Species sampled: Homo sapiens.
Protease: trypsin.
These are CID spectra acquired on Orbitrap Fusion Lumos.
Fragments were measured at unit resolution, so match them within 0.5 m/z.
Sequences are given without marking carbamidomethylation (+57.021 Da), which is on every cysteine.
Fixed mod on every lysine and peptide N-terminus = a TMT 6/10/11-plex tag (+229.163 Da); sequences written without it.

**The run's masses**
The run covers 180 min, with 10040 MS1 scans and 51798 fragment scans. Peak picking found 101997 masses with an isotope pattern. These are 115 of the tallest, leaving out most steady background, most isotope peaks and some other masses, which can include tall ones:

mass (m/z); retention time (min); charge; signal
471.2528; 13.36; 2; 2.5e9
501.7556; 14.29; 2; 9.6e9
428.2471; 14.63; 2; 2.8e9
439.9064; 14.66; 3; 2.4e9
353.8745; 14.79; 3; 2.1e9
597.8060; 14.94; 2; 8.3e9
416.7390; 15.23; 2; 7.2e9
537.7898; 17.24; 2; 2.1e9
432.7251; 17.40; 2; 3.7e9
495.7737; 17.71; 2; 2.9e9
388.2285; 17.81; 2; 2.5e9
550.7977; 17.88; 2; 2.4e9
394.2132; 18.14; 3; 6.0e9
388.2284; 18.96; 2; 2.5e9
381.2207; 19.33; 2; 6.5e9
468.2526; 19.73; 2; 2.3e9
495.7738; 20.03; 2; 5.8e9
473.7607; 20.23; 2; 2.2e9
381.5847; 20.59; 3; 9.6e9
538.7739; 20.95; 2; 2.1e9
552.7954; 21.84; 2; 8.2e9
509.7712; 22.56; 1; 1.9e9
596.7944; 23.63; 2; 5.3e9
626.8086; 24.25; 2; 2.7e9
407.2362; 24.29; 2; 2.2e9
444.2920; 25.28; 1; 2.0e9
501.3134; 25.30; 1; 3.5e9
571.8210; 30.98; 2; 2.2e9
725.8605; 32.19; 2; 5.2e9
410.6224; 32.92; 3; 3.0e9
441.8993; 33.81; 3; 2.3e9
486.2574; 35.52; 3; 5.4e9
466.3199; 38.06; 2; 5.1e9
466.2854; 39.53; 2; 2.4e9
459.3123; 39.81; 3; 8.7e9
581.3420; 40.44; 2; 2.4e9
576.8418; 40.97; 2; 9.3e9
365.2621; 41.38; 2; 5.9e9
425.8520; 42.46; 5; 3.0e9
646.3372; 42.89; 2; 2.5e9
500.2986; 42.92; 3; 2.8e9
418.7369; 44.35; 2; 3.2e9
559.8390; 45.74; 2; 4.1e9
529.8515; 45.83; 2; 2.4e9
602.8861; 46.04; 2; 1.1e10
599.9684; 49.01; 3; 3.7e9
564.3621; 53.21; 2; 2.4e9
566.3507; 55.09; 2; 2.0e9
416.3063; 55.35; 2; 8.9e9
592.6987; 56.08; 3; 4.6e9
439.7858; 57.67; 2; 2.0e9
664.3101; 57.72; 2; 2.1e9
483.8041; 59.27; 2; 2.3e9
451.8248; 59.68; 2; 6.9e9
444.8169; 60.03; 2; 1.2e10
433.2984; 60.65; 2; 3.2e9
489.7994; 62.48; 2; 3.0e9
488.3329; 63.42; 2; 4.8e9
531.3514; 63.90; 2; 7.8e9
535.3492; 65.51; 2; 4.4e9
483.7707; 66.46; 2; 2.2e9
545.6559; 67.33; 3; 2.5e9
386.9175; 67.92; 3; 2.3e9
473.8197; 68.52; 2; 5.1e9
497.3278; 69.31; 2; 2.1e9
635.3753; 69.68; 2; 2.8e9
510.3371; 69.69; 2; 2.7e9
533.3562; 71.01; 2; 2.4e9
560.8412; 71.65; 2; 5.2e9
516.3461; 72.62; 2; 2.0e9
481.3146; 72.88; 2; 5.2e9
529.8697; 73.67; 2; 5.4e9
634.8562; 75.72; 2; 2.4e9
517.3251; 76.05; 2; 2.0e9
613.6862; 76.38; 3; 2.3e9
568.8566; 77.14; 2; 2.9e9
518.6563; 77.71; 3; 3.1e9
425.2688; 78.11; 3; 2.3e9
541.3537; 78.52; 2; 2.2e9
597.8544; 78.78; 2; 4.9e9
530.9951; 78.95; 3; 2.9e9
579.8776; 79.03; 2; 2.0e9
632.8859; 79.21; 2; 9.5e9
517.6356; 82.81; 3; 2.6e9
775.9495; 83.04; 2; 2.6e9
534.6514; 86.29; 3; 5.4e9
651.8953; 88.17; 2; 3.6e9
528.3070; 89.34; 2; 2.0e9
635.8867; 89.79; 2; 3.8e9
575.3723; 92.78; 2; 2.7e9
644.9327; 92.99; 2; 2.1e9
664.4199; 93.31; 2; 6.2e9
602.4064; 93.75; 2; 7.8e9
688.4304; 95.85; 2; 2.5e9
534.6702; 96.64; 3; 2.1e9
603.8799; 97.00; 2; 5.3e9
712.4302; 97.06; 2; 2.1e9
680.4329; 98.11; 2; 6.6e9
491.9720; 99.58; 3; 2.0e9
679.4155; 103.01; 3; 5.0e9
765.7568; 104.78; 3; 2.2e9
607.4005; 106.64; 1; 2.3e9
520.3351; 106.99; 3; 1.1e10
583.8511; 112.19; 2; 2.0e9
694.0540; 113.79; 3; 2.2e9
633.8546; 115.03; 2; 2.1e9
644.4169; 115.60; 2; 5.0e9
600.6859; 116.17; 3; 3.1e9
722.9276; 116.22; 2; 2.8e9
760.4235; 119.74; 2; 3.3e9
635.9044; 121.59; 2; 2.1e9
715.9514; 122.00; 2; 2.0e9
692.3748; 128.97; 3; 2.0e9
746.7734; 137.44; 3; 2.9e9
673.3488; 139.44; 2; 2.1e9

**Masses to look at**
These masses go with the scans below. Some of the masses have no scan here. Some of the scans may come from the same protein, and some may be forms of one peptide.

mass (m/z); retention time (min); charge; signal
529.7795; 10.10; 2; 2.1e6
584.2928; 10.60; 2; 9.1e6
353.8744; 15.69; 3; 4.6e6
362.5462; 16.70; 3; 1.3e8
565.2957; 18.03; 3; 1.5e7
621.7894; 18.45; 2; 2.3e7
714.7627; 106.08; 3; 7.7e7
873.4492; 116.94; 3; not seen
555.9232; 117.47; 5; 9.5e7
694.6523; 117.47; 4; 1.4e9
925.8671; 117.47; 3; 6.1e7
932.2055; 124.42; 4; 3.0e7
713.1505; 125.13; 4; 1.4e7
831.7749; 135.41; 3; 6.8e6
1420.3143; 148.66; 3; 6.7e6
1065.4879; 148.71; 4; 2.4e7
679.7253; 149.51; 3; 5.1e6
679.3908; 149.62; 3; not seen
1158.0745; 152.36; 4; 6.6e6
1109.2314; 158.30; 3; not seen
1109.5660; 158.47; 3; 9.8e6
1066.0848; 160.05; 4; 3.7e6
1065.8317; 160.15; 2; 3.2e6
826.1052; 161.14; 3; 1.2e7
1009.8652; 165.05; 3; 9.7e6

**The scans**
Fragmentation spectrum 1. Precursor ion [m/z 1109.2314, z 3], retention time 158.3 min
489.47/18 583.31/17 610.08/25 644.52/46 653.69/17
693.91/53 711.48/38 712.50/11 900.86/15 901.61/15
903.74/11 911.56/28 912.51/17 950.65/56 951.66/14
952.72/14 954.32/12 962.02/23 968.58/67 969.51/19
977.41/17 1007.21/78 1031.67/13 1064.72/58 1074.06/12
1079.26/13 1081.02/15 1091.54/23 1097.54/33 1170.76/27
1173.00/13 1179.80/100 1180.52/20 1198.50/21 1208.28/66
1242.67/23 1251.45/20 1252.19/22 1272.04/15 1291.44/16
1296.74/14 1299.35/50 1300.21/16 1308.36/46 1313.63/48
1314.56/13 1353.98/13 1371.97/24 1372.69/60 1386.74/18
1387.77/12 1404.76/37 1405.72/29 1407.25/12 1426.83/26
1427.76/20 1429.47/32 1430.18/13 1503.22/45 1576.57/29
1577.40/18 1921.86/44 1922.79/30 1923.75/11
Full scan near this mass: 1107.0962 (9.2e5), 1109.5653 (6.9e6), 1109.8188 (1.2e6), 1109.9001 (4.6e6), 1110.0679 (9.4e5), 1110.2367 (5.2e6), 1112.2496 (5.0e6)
Ions assigned: {"489.47": "b6²⁺", "583.31": "y4", "610.08": "b8²⁺", "653.69": "b9²⁺", "711.48": "y5", "712.50": "y5 13C", "900.86": "b14²⁺", "911.56": "y7", "912.51": "y7 13C", "950.65": "b15²⁺", "952.72": "y17-H2O²⁺", "968.58": "y8", "969.51": "y8 13C", "977.41": "b6", "1007.21": "b16²⁺", "1064.72": "b17²⁺", "1097.54": "y9", "1170.76": "b19-H2O²⁺", "1179.80": "b19²⁺", "1198.50": "y10", "1208.28": "b20²⁺", "1242.67": "b21-H2O²⁺", "1296.74": "y11-NH3", "1299.35": "b22-H2O²⁺", "1308.36": "b22²⁺", "1313.63": "y11", "1314.56": "y11 13C", "1372.69": "b23²⁺", "1386.74": "b10-H2O", "1404.76": "b10", "1405.72": "b10 13C", "1426.83": "y12", "1427.76": "y12 13C", "1429.47": "b24²⁺", "1503.22": "b25²⁺", "1576.57": "b26²⁺"}
Plausible peptides:
1) HGFMQFIQSVPVAEVLDTEGSIQNFFR | secure, 99%

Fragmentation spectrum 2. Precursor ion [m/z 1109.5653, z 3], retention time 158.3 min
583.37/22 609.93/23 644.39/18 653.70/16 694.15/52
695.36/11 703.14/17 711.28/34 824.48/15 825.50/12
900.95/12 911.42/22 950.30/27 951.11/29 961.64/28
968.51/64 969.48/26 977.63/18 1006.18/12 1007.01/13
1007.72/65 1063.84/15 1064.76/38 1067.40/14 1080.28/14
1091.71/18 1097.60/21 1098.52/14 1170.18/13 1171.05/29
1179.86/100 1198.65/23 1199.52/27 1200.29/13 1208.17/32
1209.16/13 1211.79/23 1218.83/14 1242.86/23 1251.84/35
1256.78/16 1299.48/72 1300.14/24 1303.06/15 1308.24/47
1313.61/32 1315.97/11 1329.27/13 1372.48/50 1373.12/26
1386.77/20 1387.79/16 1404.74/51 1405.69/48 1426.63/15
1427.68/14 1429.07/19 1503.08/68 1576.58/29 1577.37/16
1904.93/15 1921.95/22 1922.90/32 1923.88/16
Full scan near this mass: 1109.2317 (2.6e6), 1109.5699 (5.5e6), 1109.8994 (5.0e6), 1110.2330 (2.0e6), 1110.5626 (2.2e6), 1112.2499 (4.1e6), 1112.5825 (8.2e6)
Ions assigned: {"583.37": "y4", "609.93": "b8²⁺", "653.70": "b9²⁺", "703.14": "b10²⁺", "711.28": "y5", "824.48": "y6", "900.95": "b14²⁺", "911.42": "y7", "961.64": "y17²⁺", "968.51": "y8", "969.48": "y8 13C", "977.63": "b6", "1007.01": "b16²⁺", "1064.76": "b17²⁺", "1097.60": "y9", "1098.52": "y9 13C", "1179.86": "b19²⁺", "1198.65": "y10", "1208.17": "b20²⁺", "1218.83": "b8", "1242.86": "b21-H2O²⁺", "1251.84": "b21²⁺", "1308.24": "b22²⁺", "1313.61": "y11", "1372.48": "b23²⁺", "1386.77": "b10-H2O", "1387.79": "b10-H2O 13C", "1404.74": "b10", "1405.69": "b10 13C", "1426.63": "y12", "1427.68": "y12 13C", "1429.07": "b24²⁺", "1503.08": "b25²⁺", "1576.58": "b26²⁺", "1904.93": "y17-NH3", "1921.95": "y17", "1922.90": "y17 13C"}
Plausible peptides:
1) HGFMQFIQSVPVAEVLDTEGSIQNFFR isolated at M+1 | secure, 99%

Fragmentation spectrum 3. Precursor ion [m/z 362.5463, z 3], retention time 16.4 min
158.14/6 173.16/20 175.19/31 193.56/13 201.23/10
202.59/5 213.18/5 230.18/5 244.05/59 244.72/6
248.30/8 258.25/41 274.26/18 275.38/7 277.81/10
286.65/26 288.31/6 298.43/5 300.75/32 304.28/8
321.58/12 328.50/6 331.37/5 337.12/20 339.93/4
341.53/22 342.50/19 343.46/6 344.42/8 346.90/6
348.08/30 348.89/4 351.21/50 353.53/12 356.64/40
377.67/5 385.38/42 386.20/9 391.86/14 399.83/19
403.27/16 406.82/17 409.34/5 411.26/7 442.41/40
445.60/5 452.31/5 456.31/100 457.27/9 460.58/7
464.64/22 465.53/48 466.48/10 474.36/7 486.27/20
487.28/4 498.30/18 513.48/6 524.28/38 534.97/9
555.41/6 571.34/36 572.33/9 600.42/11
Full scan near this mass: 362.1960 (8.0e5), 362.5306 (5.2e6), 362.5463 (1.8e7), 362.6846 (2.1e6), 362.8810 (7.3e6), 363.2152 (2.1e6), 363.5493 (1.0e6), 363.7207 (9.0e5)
Ions assigned: {"175.19": "y1", "286.65": "y5²⁺ or b3²⁺", "288.31": "y2", "331.37": "a1", "351.21": "b4²⁺", "356.64": "p-H2O³⁺", "385.38": "y3", "386.20": "y3 13C", "399.83": "b5²⁺", "456.31": "b6²⁺", "498.30": "b2-NH3", "555.41": "b3-NH3", "571.34": "y5"}
Plausible peptides:
1) ERGEPIR | favoured, 80%
2) REPAVER | outside chance, 10%
More than one sequence is compatible with the scan.

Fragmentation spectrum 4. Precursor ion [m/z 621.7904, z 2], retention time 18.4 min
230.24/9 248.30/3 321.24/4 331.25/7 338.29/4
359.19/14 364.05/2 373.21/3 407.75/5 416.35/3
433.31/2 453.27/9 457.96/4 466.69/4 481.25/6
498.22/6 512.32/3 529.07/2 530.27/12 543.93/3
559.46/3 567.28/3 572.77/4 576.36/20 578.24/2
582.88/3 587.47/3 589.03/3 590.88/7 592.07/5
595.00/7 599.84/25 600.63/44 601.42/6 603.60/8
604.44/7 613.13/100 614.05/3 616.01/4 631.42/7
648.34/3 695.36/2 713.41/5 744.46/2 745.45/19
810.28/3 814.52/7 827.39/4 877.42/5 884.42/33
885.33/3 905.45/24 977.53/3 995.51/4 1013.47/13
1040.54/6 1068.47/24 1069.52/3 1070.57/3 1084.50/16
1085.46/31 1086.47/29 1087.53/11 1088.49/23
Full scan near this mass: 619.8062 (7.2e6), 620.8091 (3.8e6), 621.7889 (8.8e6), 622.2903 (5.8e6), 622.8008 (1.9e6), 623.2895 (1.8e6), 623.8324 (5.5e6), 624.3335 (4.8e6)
Ions assigned: {"321.24": "y2-NH3", "331.25": "a1", "338.29": "y2", "359.19": "b1", "416.35": "b2", "481.25": "y3-NH3", "498.22": "y3", "512.32": "b3-H2O", "530.27": "b3", "613.13": "p-H2O²⁺", "631.42": "b4", "695.36": "y5-H2O", "713.41": "y5", "745.45": "b5", "810.28": "y6-NH3", "827.39": "y6", "877.42": "a6", "884.42": "y7", "885.33": "y7 13C", "905.45": "b6", "1040.54": "a7", "1068.47": "b7", "1069.52": "b7 13C"}
Plausible peptides:
1) EGNTNCYR | secure, 99%

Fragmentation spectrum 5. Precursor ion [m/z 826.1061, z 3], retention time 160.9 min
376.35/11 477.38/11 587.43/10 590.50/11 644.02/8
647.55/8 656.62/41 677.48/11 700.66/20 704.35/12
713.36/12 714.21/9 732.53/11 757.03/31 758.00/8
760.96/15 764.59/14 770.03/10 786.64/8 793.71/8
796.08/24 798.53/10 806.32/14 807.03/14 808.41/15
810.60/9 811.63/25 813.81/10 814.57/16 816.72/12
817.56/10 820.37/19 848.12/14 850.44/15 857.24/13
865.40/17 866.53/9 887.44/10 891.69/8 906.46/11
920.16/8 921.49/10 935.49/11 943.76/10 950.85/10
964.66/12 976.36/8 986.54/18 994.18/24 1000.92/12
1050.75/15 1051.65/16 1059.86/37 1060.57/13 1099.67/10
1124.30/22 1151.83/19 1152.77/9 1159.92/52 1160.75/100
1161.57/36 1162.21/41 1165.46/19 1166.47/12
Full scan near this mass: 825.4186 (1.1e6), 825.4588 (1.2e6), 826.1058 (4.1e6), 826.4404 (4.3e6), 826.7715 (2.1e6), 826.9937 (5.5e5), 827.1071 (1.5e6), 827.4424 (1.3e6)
Ions assigned: none made
Plausible peptides: unassigned

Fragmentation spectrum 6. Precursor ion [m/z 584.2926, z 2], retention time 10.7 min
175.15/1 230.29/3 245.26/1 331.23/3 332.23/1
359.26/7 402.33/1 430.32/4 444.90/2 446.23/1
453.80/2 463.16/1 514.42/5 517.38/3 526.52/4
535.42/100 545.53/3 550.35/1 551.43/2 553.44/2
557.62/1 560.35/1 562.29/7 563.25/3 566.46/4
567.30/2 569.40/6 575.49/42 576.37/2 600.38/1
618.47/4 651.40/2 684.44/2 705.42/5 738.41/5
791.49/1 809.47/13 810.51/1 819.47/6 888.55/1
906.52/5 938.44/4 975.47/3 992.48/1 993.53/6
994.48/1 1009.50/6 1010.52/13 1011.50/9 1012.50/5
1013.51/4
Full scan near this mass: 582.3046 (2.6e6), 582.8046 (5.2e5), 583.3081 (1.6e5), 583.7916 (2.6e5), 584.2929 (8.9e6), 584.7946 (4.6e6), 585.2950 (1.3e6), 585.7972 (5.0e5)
Ions assigned: {"175.15": "y1", "359.26": "b1", "430.32": "b2", "517.38": "b3", "575.49": "p-H2O²⁺", "618.47": "b4", "705.42": "b5", "738.41": "y7", "809.47": "y8", "810.51": "y8 13C", "819.47": "b6", "906.52": "b7", "975.47": "b8-H2O", "993.53": "b8", "994.48": "b8 13C"}
Plausible peptides:
1) EASTSNSSR | secure, 99%

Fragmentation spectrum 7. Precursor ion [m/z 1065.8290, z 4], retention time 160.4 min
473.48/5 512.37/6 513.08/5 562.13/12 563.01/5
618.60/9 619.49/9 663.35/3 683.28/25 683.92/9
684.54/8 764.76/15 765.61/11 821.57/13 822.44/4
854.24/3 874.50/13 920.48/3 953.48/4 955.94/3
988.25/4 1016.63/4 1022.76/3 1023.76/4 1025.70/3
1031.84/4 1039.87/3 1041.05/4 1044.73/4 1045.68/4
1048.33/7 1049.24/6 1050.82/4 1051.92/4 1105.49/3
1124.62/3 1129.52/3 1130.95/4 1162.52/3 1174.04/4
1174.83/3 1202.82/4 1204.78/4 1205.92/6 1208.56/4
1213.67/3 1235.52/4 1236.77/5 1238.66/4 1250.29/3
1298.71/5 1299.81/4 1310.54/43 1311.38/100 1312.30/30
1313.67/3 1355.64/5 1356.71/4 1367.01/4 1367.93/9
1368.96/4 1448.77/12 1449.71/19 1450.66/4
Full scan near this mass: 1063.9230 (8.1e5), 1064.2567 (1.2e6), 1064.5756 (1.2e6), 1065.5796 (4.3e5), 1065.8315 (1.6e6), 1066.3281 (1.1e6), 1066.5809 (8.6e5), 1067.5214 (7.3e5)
Ions assigned: {"821.57": "b6-NH3 or b13²⁺", "953.48": "b7", "1204.78": "y17²⁺", "1236.77": "b10", "1310.54": "y19²⁺", "1367.01": "y20²⁺"}
Plausible peptides:
1) GVQ[+0.9840]PLLDAVLEYLPNPSEVQNYAILNKEDDSK | outside chance, 15%
2) GVQPLLDAVLEYLPNPSEVQNYAILNKEDDSK isolated at M+1 | outside chance, 10%
3) GVQPLLDAVLEYLPN[+0.9840]PSEVQNYAILNKEDDSK | outside chance, 10%
4) GVQPLLDAVLEYLPNPSEVQN[+0.9840]YAILNKEDDSK | outside chance, 5%

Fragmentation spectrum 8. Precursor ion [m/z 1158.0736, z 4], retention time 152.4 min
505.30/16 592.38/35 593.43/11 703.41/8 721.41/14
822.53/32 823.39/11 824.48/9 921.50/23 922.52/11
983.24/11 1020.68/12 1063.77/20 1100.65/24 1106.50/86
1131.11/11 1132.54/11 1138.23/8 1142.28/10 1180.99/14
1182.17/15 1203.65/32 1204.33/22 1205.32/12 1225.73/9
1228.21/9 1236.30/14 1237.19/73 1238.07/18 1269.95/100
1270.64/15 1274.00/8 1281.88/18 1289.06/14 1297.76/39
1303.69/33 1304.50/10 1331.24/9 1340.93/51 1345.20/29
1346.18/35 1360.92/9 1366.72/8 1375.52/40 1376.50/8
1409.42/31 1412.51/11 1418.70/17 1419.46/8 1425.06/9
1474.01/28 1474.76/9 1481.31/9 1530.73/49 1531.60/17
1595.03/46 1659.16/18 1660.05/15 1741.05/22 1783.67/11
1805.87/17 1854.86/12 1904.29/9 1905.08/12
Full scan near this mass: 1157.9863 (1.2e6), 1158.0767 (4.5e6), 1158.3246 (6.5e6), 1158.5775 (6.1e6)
Ions assigned: {"505.30": "y2", "592.38": "y3", "593.43": "y3 13C", "703.41": "y4-H2O", "721.41": "y4", "822.53": "y5", "823.39": "y5 13C", "921.50": "y6", "922.52": "y6 13C", "1020.68": "y7", "1132.54": "y8-NH3", "1281.88": "b18²⁺", "1409.42": "b20²⁺", "1530.73": "b22²⁺", "1595.03": "b23²⁺", "1659.16": "b24²⁺", "1741.05": "b25²⁺", "1854.86": "b27²⁺", "1904.29": "b28²⁺"}
Plausible peptides:
1) Q[+0.9840]EETAVLEEDSADWEKELQQELQEYEVVTESEK | uncertain, 50%
2) QEETAVLEEDSADWEKELQQ[+0.9840]ELQEYEVVTESEK | outside chance, 20%
3) QEETAVLEEDSADWEKELQ[+0.9840]QELQEYEVVTESEK | outside chance, 5%
4) QEETAVLEEDSADWEKELQQELQ[+0.9840]EYEVVTESEK | outside chance, 5%
The peaks do not settle the modification site.

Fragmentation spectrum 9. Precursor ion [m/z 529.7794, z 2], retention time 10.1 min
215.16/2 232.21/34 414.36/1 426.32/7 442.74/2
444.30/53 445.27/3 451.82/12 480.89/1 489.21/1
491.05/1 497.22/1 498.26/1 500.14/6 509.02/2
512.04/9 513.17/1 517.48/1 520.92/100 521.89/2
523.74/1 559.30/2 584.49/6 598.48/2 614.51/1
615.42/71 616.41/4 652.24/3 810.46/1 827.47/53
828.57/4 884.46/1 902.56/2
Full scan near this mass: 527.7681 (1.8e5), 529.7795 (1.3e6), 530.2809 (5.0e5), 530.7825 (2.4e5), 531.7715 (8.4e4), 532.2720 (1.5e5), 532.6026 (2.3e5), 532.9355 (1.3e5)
Ions assigned: {"232.21": "y2", "426.32": "y4-H2O", "442.74": "b6²⁺", "444.30": "y4", "445.27": "y4 13C", "520.92": "p-H2O²⁺", "615.42": "b3", "616.41": "b3 13C", "827.47": "b5", "828.57": "b5 13C", "884.46": "b6"}
Plausible peptides:
1) NRDPDGR | secure, 98%

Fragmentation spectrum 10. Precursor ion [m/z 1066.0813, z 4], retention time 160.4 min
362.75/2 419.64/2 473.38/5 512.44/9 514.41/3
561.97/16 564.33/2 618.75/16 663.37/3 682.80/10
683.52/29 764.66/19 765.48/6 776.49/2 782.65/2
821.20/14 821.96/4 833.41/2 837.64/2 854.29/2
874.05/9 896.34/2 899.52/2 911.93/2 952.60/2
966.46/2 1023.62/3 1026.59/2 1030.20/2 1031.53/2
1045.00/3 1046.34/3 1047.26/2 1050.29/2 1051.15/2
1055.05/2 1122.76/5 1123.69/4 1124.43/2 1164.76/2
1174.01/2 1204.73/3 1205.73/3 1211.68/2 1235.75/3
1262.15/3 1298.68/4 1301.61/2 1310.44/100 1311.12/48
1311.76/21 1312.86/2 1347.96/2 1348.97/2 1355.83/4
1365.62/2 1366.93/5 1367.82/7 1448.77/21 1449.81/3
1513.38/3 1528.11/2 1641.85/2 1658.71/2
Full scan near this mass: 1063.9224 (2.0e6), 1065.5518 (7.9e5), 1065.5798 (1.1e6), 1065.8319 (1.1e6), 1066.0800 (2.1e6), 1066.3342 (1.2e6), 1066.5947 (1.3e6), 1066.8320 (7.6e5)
Ions assigned: {"512.44": "b8²⁺", "514.41": "b3", "561.97": "b9²⁺", "618.75": "b10²⁺", "682.80": "b11²⁺", "764.66": "b12²⁺", "821.20": "b13²⁺", "874.05": "y19³⁺", "952.60": "b7", "1023.62": "b8", "1122.76": "b9", "1204.73": "y17²⁺", "1235.75": "b10", "1310.44": "y19²⁺", "1366.93": "y20²⁺"}
Plausible peptides:
1) GVQPLLDAVLEYLPNPSEVQNYAILNKEDDSK isolated at M+2 | uncertain, 55%
2) GVQPLLDAVLEYLPN[+0.9840]PSEVQNYAILNKEDDSK isolated at M+1 | outside chance, 20%
3) GVQPLLDAVLEYLPNPSEVQN[+0.9840]YAILNKEDDSK isolated at M+1 | outside chance, 5%
4) GVQPLLDAVLEYLPNPSEVQNYAILN[+0.9840]KEDDSK isolated at M+1 | outside chance, 5%
Either deamidation, or the instrument picked a heavier isotope.

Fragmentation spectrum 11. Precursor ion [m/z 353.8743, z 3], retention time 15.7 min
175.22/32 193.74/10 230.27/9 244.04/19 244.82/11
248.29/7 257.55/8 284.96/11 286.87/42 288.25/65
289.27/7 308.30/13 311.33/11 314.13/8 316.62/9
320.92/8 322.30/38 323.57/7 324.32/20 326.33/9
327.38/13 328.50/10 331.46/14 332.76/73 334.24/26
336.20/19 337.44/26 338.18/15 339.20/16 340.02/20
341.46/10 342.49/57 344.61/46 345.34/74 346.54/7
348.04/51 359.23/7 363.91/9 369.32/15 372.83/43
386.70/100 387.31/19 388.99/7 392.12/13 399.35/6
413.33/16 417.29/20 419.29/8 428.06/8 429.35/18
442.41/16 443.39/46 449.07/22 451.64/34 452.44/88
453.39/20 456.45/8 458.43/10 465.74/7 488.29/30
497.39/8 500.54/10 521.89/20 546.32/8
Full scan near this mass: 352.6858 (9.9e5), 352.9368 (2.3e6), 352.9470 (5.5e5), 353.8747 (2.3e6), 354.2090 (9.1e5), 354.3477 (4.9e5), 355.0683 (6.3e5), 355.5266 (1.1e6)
Ions assigned: {"175.22": "y1", "193.74": "b1²⁺", "286.87": "b3²⁺", "288.25": "y2", "322.30": "b4²⁺", "348.04": "p-H2O³⁺", "386.70": "b5²⁺", "399.35": "y3-H2O", "417.29": "y3", "443.39": "b6²⁺", "488.29": "y4", "497.39": "b2-H2O"}
Plausible peptides:
1) REGAEIR | probable, 90%

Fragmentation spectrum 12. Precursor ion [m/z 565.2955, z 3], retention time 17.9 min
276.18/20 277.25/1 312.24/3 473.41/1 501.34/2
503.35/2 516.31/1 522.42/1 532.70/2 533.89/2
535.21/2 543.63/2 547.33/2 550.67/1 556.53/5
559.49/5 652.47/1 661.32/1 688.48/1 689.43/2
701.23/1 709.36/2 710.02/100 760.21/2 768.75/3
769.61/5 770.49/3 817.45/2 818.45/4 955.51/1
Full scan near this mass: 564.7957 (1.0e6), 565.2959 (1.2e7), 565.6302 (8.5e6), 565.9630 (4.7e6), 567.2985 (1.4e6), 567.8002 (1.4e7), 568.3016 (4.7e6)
Ions assigned: {"276.18": "y2", "503.35": "y6²⁺", "689.43": "b4", "710.02": "b8²⁺", "817.45": "b5"}
Plausible peptides:
1) ENSEQEKDTR | secure, 98%

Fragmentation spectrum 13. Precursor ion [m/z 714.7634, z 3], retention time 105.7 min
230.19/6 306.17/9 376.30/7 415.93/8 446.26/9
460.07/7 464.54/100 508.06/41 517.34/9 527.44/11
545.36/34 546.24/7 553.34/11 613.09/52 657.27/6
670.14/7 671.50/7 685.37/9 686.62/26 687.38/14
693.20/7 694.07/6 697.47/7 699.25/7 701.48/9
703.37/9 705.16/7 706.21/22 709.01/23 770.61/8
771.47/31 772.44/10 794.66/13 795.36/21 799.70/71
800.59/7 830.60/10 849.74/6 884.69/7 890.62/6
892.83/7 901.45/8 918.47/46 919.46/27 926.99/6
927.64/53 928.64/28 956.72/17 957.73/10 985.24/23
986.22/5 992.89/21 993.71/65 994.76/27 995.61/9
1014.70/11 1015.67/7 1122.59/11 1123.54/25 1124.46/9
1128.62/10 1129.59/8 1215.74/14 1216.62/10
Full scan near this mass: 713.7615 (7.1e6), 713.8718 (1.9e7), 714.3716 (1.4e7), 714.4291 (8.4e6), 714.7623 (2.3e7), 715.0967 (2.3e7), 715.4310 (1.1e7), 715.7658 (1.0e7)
Ions assigned: {"376.30": "y1", "415.93": "y3²⁺", "446.26": "b2", "460.07": "b6²⁺", "464.54": "y4²⁺", "508.06": "y5²⁺ or b7²⁺", "517.34": "a3", "527.44": "b3-H2O or y10-H2O³⁺", "545.36": "b3", "546.24": "b3 13C", "613.09": "y7²⁺", "686.62": "y8²⁺", "709.01": "p-H2O³⁺", "771.47": "b5", "772.44": "b5 13C", "799.70": "y10²⁺", "830.60": "y3", "892.83": "y12²⁺", "918.47": "b6", "919.46": "b6 13C", "927.64": "y4", "928.64": "y4 13C", "1014.70": "y5", "1128.62": "b8", "1129.59": "b8 13C", "1215.74": "b9", "1216.62": "b9 13C"}
Plausible peptides:
1) ESVPEFPLSPPKK | secure, 99%

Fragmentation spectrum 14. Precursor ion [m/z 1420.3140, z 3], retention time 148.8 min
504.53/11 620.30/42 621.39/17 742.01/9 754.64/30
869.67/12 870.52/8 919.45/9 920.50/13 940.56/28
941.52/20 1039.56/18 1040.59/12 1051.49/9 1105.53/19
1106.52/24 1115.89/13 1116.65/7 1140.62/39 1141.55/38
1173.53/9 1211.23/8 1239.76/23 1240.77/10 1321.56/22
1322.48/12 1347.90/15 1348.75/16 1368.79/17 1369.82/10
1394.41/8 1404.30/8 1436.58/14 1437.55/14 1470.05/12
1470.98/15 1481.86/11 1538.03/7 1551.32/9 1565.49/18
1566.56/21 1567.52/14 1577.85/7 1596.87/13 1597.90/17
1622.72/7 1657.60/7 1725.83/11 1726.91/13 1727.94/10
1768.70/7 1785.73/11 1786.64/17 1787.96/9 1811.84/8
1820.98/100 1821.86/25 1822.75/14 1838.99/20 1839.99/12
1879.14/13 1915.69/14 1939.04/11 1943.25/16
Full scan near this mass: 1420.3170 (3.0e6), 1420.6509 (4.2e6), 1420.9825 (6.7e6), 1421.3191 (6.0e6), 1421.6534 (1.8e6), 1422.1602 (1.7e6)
Ions assigned: {"620.30": "b3", "621.39": "b3 13C", "754.64": "y4", "869.67": "y5", "870.52": "y5 13C", "919.45": "b6", "940.56": "y6", "941.52": "y6 13C", "1039.56": "y7", "1040.59": "y7 13C", "1105.53": "b8", "1115.89": "y17²⁺", "1140.62": "y8", "1173.53": "y18²⁺", "1211.23": "b19²⁺", "1239.76": "y9", "1240.77": "y9 13C", "1321.56": "b10", "1322.48": "b10 13C", "1347.90": "y21²⁺", "1368.79": "y10", "1369.82": "y10 13C", "1436.58": "b11", "1470.05": "y23²⁺", "1481.86": "y11", "1551.32": "b25-H2O²⁺", "1565.49": "b12", "1566.56": "b12 13C", "1577.85": "y25²⁺", "1596.87": "y12", "1622.72": "b13", "1725.83": "y13", "1726.91": "y13 13C", "1768.70": "b14-NH3", "1785.73": "b14", "1838.99": "y14", "1839.99": "y14 13C"}
Plausible peptides:
1) DCDPTTGETDDEGYEDEYVLEDLEVTVADHIQK | secure, 99%

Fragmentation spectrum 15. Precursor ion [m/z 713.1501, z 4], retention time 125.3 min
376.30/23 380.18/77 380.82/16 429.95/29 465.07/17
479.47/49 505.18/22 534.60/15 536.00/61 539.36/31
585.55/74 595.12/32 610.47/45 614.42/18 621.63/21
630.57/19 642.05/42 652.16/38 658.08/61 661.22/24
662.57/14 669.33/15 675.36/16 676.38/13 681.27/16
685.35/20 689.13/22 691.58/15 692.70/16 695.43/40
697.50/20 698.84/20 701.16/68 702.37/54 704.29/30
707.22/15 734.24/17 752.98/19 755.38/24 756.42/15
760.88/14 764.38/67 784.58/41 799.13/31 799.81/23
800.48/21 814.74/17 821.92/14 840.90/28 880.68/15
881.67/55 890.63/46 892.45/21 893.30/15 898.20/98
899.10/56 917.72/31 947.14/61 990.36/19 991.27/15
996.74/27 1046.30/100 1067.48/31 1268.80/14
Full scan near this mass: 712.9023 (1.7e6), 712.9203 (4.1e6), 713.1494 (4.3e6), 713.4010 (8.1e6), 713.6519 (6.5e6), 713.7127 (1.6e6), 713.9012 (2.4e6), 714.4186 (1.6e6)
Ions assigned: {"380.18": "b3²⁺", "429.95": "b4²⁺", "479.47": "b5²⁺", "536.00": "b6²⁺", "585.55": "b7²⁺", "595.12": "b12³⁺", "642.05": "b8²⁺", "692.70": "b9²⁺", "734.24": "y13²⁺", "755.38": "y21³⁺", "784.58": "y14²⁺", "840.90": "y15²⁺", "890.63": "y16²⁺", "892.45": "b12²⁺ or b21³⁺", "947.14": "y17²⁺", "996.74": "y18²⁺", "1046.30": "y19²⁺", "1067.48": "y10"}
Plausible peptides:
1) KGDVVIVLTGWRPGSGFTNTMR | secure, 99%

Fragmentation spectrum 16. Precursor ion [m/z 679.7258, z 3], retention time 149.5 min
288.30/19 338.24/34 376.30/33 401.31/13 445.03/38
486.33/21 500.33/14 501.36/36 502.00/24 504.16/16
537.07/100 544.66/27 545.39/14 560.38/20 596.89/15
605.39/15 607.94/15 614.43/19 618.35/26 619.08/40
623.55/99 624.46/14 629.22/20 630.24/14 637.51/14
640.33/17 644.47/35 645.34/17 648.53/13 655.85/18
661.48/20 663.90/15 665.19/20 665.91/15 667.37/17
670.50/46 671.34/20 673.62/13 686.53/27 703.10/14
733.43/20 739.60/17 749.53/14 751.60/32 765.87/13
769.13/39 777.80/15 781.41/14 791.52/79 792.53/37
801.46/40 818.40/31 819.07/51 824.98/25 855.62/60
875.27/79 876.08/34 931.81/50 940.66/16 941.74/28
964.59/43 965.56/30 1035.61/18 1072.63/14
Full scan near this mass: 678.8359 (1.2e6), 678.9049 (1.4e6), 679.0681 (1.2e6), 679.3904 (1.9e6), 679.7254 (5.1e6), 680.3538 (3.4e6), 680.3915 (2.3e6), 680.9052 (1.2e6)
Ions assigned: {"288.30": "y2", "401.31": "y3", "500.33": "y4", "537.07": "b8²⁺", "618.35": "b9²⁺", "623.55": "y11²⁺", "644.47": "b4", "645.34": "b4 13C", "673.62": "p-H2O³⁺", "686.53": "y6", "769.13": "b12²⁺", "791.52": "b5", "792.53": "b5 13C", "801.46": "y7", "818.40": "b13²⁺", "875.27": "b14²⁺", "931.81": "b15²⁺", "964.59": "y8", "965.56": "y8 13C", "1035.61": "y9", "1072.63": "b8"}
Plausible peptides:
1) LTSIFPIAYDGEVLLR isolated at M+1 | secure, 99%

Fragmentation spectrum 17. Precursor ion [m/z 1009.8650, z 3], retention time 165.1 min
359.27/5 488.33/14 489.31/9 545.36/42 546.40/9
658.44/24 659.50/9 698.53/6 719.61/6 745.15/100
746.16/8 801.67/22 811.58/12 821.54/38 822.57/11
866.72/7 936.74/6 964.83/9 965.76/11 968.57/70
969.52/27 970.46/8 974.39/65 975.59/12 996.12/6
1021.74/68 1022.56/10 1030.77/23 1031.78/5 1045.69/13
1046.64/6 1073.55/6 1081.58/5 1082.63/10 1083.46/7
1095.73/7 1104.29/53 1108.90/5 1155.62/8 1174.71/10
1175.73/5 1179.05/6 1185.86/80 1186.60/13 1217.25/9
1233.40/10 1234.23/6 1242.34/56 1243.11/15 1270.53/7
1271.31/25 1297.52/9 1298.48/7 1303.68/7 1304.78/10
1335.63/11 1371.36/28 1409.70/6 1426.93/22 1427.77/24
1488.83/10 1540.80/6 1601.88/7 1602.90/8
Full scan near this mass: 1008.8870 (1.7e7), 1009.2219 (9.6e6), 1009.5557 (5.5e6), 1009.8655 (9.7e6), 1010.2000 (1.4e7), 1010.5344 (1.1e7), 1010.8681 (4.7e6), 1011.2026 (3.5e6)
Ions assigned: {"359.27": "y3", "488.33": "y4", "545.36": "y5", "546.40": "y5 13C", "658.44": "y6", "659.50": "y6 13C", "698.53": "b4", "745.15": "b11²⁺", "801.67": "b12²⁺", "811.58": "b5", "821.54": "y7", "822.57": "y7 13C", "968.57": "y8", "969.52": "y8 13C", "974.39": "b15²⁺", "1021.74": "b16-H2O²⁺", "1030.77": "b16²⁺", "1045.69": "b7", "1046.64": "b7 13C", "1081.58": "y9", "1104.29": "b17²⁺", "1174.71": "b8", "1175.73": "b8 13C", "1185.86": "b18²⁺", "1233.40": "b19-H2O²⁺", "1242.34": "b19²⁺", "1303.68": "b9", "1335.63": "y23²⁺ or b21²⁺", "1409.70": "y12-NH3", "1488.83": "b11", "1601.88": "b12", "1602.90": "b12 13C"}
Plausible peptides:
1) QILNLYAEENAIEDTIFYLGEALR | secure, 99%

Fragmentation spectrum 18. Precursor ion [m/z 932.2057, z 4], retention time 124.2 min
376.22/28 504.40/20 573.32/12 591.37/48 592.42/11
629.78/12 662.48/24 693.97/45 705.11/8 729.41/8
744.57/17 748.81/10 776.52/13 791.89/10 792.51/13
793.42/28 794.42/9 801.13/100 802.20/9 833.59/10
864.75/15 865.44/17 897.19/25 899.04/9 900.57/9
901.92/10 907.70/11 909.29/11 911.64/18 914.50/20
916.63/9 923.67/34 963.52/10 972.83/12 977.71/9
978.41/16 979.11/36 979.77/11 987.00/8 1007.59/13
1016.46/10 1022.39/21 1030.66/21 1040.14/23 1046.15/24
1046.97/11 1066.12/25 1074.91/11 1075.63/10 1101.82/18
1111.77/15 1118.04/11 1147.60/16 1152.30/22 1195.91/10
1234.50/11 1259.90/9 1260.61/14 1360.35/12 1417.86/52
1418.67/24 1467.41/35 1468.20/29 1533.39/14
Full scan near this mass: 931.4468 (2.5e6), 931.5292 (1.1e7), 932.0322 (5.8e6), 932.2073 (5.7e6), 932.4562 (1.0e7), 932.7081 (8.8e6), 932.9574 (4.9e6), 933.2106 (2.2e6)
Ions assigned: {"376.22": "y1", "504.40": "y2", "573.32": "b8²⁺ or y3-H2O", "591.37": "y3", "592.42": "y3 13C", "629.78": "b9²⁺", "662.48": "y4", "693.97": "b10²⁺", "744.57": "b11²⁺", "776.52": "y5-NH3", "793.42": "y5", "794.42": "y5 13C", "801.13": "b12²⁺", "987.00": "b15²⁺", "1007.59": "y7", "1016.46": "b7", "1030.66": "b16²⁺", "1066.12": "b17²⁺", "1101.82": "b18²⁺", "1152.30": "b19²⁺", "1195.91": "b20²⁺", "1234.50": "y21²⁺", "1360.35": "b23²⁺", "1417.86": "b24²⁺", "1467.41": "b25²⁺"}
Plausible peptides:
1) DRPSESDELQTIQEDSAATSESLDVMASQK | secure, 99%

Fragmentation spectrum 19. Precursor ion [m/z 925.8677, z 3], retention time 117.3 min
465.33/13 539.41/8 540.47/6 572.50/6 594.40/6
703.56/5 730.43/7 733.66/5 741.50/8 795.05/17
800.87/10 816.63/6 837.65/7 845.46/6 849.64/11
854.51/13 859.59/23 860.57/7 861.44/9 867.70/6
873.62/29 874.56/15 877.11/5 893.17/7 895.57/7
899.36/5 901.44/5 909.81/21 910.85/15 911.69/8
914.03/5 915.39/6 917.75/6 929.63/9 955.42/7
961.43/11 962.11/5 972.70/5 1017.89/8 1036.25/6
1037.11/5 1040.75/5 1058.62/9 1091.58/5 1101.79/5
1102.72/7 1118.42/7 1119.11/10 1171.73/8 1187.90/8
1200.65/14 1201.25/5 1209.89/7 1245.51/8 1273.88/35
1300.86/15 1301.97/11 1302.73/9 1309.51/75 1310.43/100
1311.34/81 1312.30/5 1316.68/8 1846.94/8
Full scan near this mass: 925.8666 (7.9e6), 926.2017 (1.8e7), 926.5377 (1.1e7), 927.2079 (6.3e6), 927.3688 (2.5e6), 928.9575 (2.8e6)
Ions assigned: {"465.33": "y4²⁺", "730.43": "b8²⁺", "733.66": "y2", "741.50": "b4", "795.05": "b9²⁺", "800.87": "b14³⁺", "837.65": "y8²⁺", "854.51": "b5", "859.59": "b10²⁺", "929.63": "y4", "955.42": "b6", "961.43": "y10²⁺", "972.70": "b12²⁺", "1017.89": "y11²⁺", "1040.75": "y5-H2O", "1058.62": "y5", "1091.58": "y12²⁺", "1102.72": "b7", "1171.73": "y13²⁺", "1187.90": "y6", "1200.65": "b14²⁺", "1245.51": "y14²⁺", "1316.68": "y7", "1846.94": "b11"}
Plausible peptides:
1) GFCFITFKEEEPVKK | secure, 99%

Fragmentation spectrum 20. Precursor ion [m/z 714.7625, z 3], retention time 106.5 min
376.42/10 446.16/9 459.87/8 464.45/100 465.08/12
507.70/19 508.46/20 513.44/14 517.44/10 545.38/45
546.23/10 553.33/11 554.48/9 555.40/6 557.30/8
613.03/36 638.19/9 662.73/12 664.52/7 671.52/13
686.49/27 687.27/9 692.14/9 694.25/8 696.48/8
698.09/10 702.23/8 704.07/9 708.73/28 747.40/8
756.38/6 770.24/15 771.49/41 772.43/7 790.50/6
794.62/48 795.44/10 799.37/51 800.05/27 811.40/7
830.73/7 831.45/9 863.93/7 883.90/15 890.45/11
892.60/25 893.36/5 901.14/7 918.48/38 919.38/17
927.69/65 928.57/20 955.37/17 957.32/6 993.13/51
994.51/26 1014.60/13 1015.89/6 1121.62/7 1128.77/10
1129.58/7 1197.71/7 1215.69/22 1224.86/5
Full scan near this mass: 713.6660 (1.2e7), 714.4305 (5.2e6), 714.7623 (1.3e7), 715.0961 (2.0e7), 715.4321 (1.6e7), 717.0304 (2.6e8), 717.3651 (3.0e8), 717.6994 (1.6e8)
The same precursor as scan 13. Recurring here: that scan's y3, y4, y4²⁺, y5, y7²⁺, y8²⁺, y10²⁺ and y12²⁺.
Ions assigned: {"376.42": "y1", "446.16": "b2", "459.87": "b6²⁺", "464.45": "y4²⁺", "508.46": "b7²⁺", "517.44": "a3", "545.38": "b3", "546.23": "b3 13C", "613.03": "y7²⁺", "686.49": "y8²⁺", "696.48": "b11-H2O²⁺", "771.49": "b5", "772.43": "b5 13C", "790.50": "y10-H2O²⁺", "799.37": "y10²⁺", "830.73": "y3", "892.60": "y12²⁺", "918.48": "b6", "919.38": "b6 13C", "927.69": "y4", "928.57": "y4 13C", "1014.60": "y5", "1128.77": "b8", "1129.58": "b8 13C", "1197.71": "b9-H2O", "1215.69": "b9", "1224.86": "y7"}
Plausible peptides:
1) ESVPEFPLSPPKK | secure, 99%

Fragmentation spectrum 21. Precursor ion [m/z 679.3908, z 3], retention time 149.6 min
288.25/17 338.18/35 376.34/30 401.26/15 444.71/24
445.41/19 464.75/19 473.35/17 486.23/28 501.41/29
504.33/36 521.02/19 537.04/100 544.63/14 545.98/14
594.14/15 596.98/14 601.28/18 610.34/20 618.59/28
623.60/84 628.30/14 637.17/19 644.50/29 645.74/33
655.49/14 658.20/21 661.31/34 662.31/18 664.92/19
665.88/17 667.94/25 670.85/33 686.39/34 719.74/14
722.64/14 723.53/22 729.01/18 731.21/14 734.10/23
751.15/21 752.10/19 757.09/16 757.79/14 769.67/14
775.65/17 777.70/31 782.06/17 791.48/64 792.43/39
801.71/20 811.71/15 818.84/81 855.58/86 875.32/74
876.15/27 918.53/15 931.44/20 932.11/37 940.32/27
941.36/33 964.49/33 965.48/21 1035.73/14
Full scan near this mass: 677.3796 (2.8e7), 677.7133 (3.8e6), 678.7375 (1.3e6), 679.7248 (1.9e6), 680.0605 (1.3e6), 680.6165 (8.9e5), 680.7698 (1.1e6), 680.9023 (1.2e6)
Ions assigned: {"288.25": "y2", "401.26": "y3", "537.04": "b8²⁺", "618.59": "b9²⁺", "623.60": "y11²⁺", "644.50": "b4", "686.39": "y6", "791.48": "b5", "792.43": "b5 13C", "818.84": "b13²⁺", "875.32": "b14²⁺", "931.44": "b15²⁺", "964.49": "y8", "965.48": "y8 13C", "1035.73": "y9"}
Plausible peptides:
1) LTSIFPIAYDGEVLLR | secure, 99%

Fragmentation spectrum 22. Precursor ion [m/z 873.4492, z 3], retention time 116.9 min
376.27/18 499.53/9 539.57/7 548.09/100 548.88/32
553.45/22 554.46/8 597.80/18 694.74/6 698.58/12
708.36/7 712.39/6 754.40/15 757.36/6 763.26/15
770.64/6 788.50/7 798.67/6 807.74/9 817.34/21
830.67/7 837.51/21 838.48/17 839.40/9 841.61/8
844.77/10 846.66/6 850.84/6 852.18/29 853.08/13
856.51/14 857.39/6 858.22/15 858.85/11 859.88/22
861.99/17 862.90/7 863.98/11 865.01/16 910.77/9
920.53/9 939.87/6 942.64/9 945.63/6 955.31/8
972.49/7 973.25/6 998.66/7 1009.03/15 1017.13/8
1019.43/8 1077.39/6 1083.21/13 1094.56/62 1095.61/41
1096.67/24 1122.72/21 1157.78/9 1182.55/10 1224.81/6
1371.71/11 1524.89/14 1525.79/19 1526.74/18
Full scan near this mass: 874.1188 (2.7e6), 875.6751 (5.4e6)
Ions assigned: {"376.27": "y1", "499.53": "y6²⁺", "548.09": "y7²⁺ or b8²⁺", "553.45": "b3", "554.46": "b3 13C", "597.80": "b9²⁺", "698.58": "b11²⁺", "763.26": "b12²⁺ or y11²⁺", "798.67": "y12²⁺", "837.51": "y5", "846.66": "y13-H2O²⁺", "939.87": "b15²⁺", "1094.56": "y7", "1095.61": "y7 13C", "1524.89": "b12 or y11"}
Plausible peptides:
1) IPIPCVNAVDSEPCPSNYK | probable, 90%

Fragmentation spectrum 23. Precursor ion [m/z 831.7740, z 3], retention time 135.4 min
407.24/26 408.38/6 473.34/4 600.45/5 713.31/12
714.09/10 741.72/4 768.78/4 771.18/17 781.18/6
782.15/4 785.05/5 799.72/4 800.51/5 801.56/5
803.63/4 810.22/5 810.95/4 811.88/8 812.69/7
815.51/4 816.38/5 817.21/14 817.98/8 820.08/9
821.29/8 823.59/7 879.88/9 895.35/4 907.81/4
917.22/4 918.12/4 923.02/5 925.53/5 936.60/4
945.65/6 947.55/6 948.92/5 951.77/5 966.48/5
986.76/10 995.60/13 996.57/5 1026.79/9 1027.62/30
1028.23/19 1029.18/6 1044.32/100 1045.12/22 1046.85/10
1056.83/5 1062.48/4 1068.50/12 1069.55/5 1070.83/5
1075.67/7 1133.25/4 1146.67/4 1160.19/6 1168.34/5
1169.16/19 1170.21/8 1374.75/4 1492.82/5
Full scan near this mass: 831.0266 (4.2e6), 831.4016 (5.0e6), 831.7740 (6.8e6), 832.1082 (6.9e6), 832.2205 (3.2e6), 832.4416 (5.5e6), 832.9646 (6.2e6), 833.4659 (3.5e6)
Ions assigned: {"407.24": "y3", "408.38": "y3 13C", "473.34": "a3", "600.45": "b4", "713.31": "b5 or b11²⁺", "785.05": "y14²⁺", "925.53": "b7", "947.55": "y17²⁺", "986.76": "b17²⁺", "1026.79": "b8", "1044.32": "b18²⁺", "1046.85": "y19²⁺", "1068.50": "y10", "1069.55": "y10 13C", "1160.19": "b20²⁺"}
Plausible peptides:
1) GDVVIVLTGWRPGSGFTN[+0.9840]TMR | probable, 95%

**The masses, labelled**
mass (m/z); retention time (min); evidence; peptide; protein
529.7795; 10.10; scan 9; NRDPDGR; CCNY
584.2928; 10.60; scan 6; EASTSNSSR; IGBP1
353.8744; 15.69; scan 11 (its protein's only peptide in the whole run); REGAEIR; PLB1 (or a close relative) (rests on one peptide)
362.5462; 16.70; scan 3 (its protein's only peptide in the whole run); ERGEPIR (uncertain); PRPF18, if the peptide is right (rests on one peptide)
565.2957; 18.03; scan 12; ENSEQEKDTR; MYCBP2
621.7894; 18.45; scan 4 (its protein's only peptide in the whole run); EGNTNCYR; HMMR (rests on one peptide)
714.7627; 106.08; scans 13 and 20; ESVPEFPLSPPKK; STMN1
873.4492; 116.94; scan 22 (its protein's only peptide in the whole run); IPIPCVNAVDSEPCPSNYK; EHMT1 (rests on one peptide)
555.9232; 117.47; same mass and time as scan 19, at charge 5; GFCFITFKEEEPVKK; HNRNPD
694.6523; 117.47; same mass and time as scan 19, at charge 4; GFCFITFKEEEPVKK; HNRNPD
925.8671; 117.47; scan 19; GFCFITFKEEEPVKK; HNRNPD
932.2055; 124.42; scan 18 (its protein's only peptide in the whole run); DRPSESDELQTIQEDSAATSESLDVMASQK; MBP (rests on one peptide)
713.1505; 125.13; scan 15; KGDVVIVLTGWRPGSGFTNTMR; PKM
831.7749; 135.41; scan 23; GDVVIVLTGWRPGSGFTN[+0.9840]TMR; PKM
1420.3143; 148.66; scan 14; DCDPTTGETDDEGYEDEYVLEDLEVTVADHIQK; COPG1
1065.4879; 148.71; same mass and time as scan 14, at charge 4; DCDPTTGETDDEGYEDEYVLEDLEVTVADHIQK; COPG1
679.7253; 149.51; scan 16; LTSIFPIAYDGEVLLR isolated at M+1; MYCBP2
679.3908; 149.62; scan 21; LTSIFPIAYDGEVLLR; MYCBP2
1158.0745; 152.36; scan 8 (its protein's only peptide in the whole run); Q[+0.9840]EETAVLEEDSADWEKELQQELQEYEVVTESEK (uncertain); SYAP1, if the peptide is right (rests on one peptide)
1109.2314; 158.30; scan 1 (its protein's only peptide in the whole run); HGFMQFIQSVPVAEVLDTEGSIQNFFR; PIK3C3 (rests on one peptide)
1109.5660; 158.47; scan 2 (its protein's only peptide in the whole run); HGFMQFIQSVPVAEVLDTEGSIQNFFR isolated at M+1; PIK3C3 (rests on one peptide)
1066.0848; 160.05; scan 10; GVQPLLDAVLEYLPNPSEVQNYAILNKEDDSK isolated at M+2 (uncertain); GFM1
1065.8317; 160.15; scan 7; GVQ[+0.9840]PLLDAVLEYLPNPSEVQNYAILNKEDDSK (only a guess); GFM1, if the peptide is right
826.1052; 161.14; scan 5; unlabelled; -
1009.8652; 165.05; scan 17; QILNLYAEENAIEDTIFYLGEALR; TSG101

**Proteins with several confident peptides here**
- Scans 12, 16 and 21: 2 peptides of E3 ubiquitin-protein ligase MYCBP2 (MYCBP2, O75592). These scans cover residues 1602-1617 and 3621-3630 of its 4678 residues.
- Scans 15 and 23: 2 peptides of Pyruvate kinase PKM (PKM, P14618). These scans cover residues 505-526 of its 531 residues.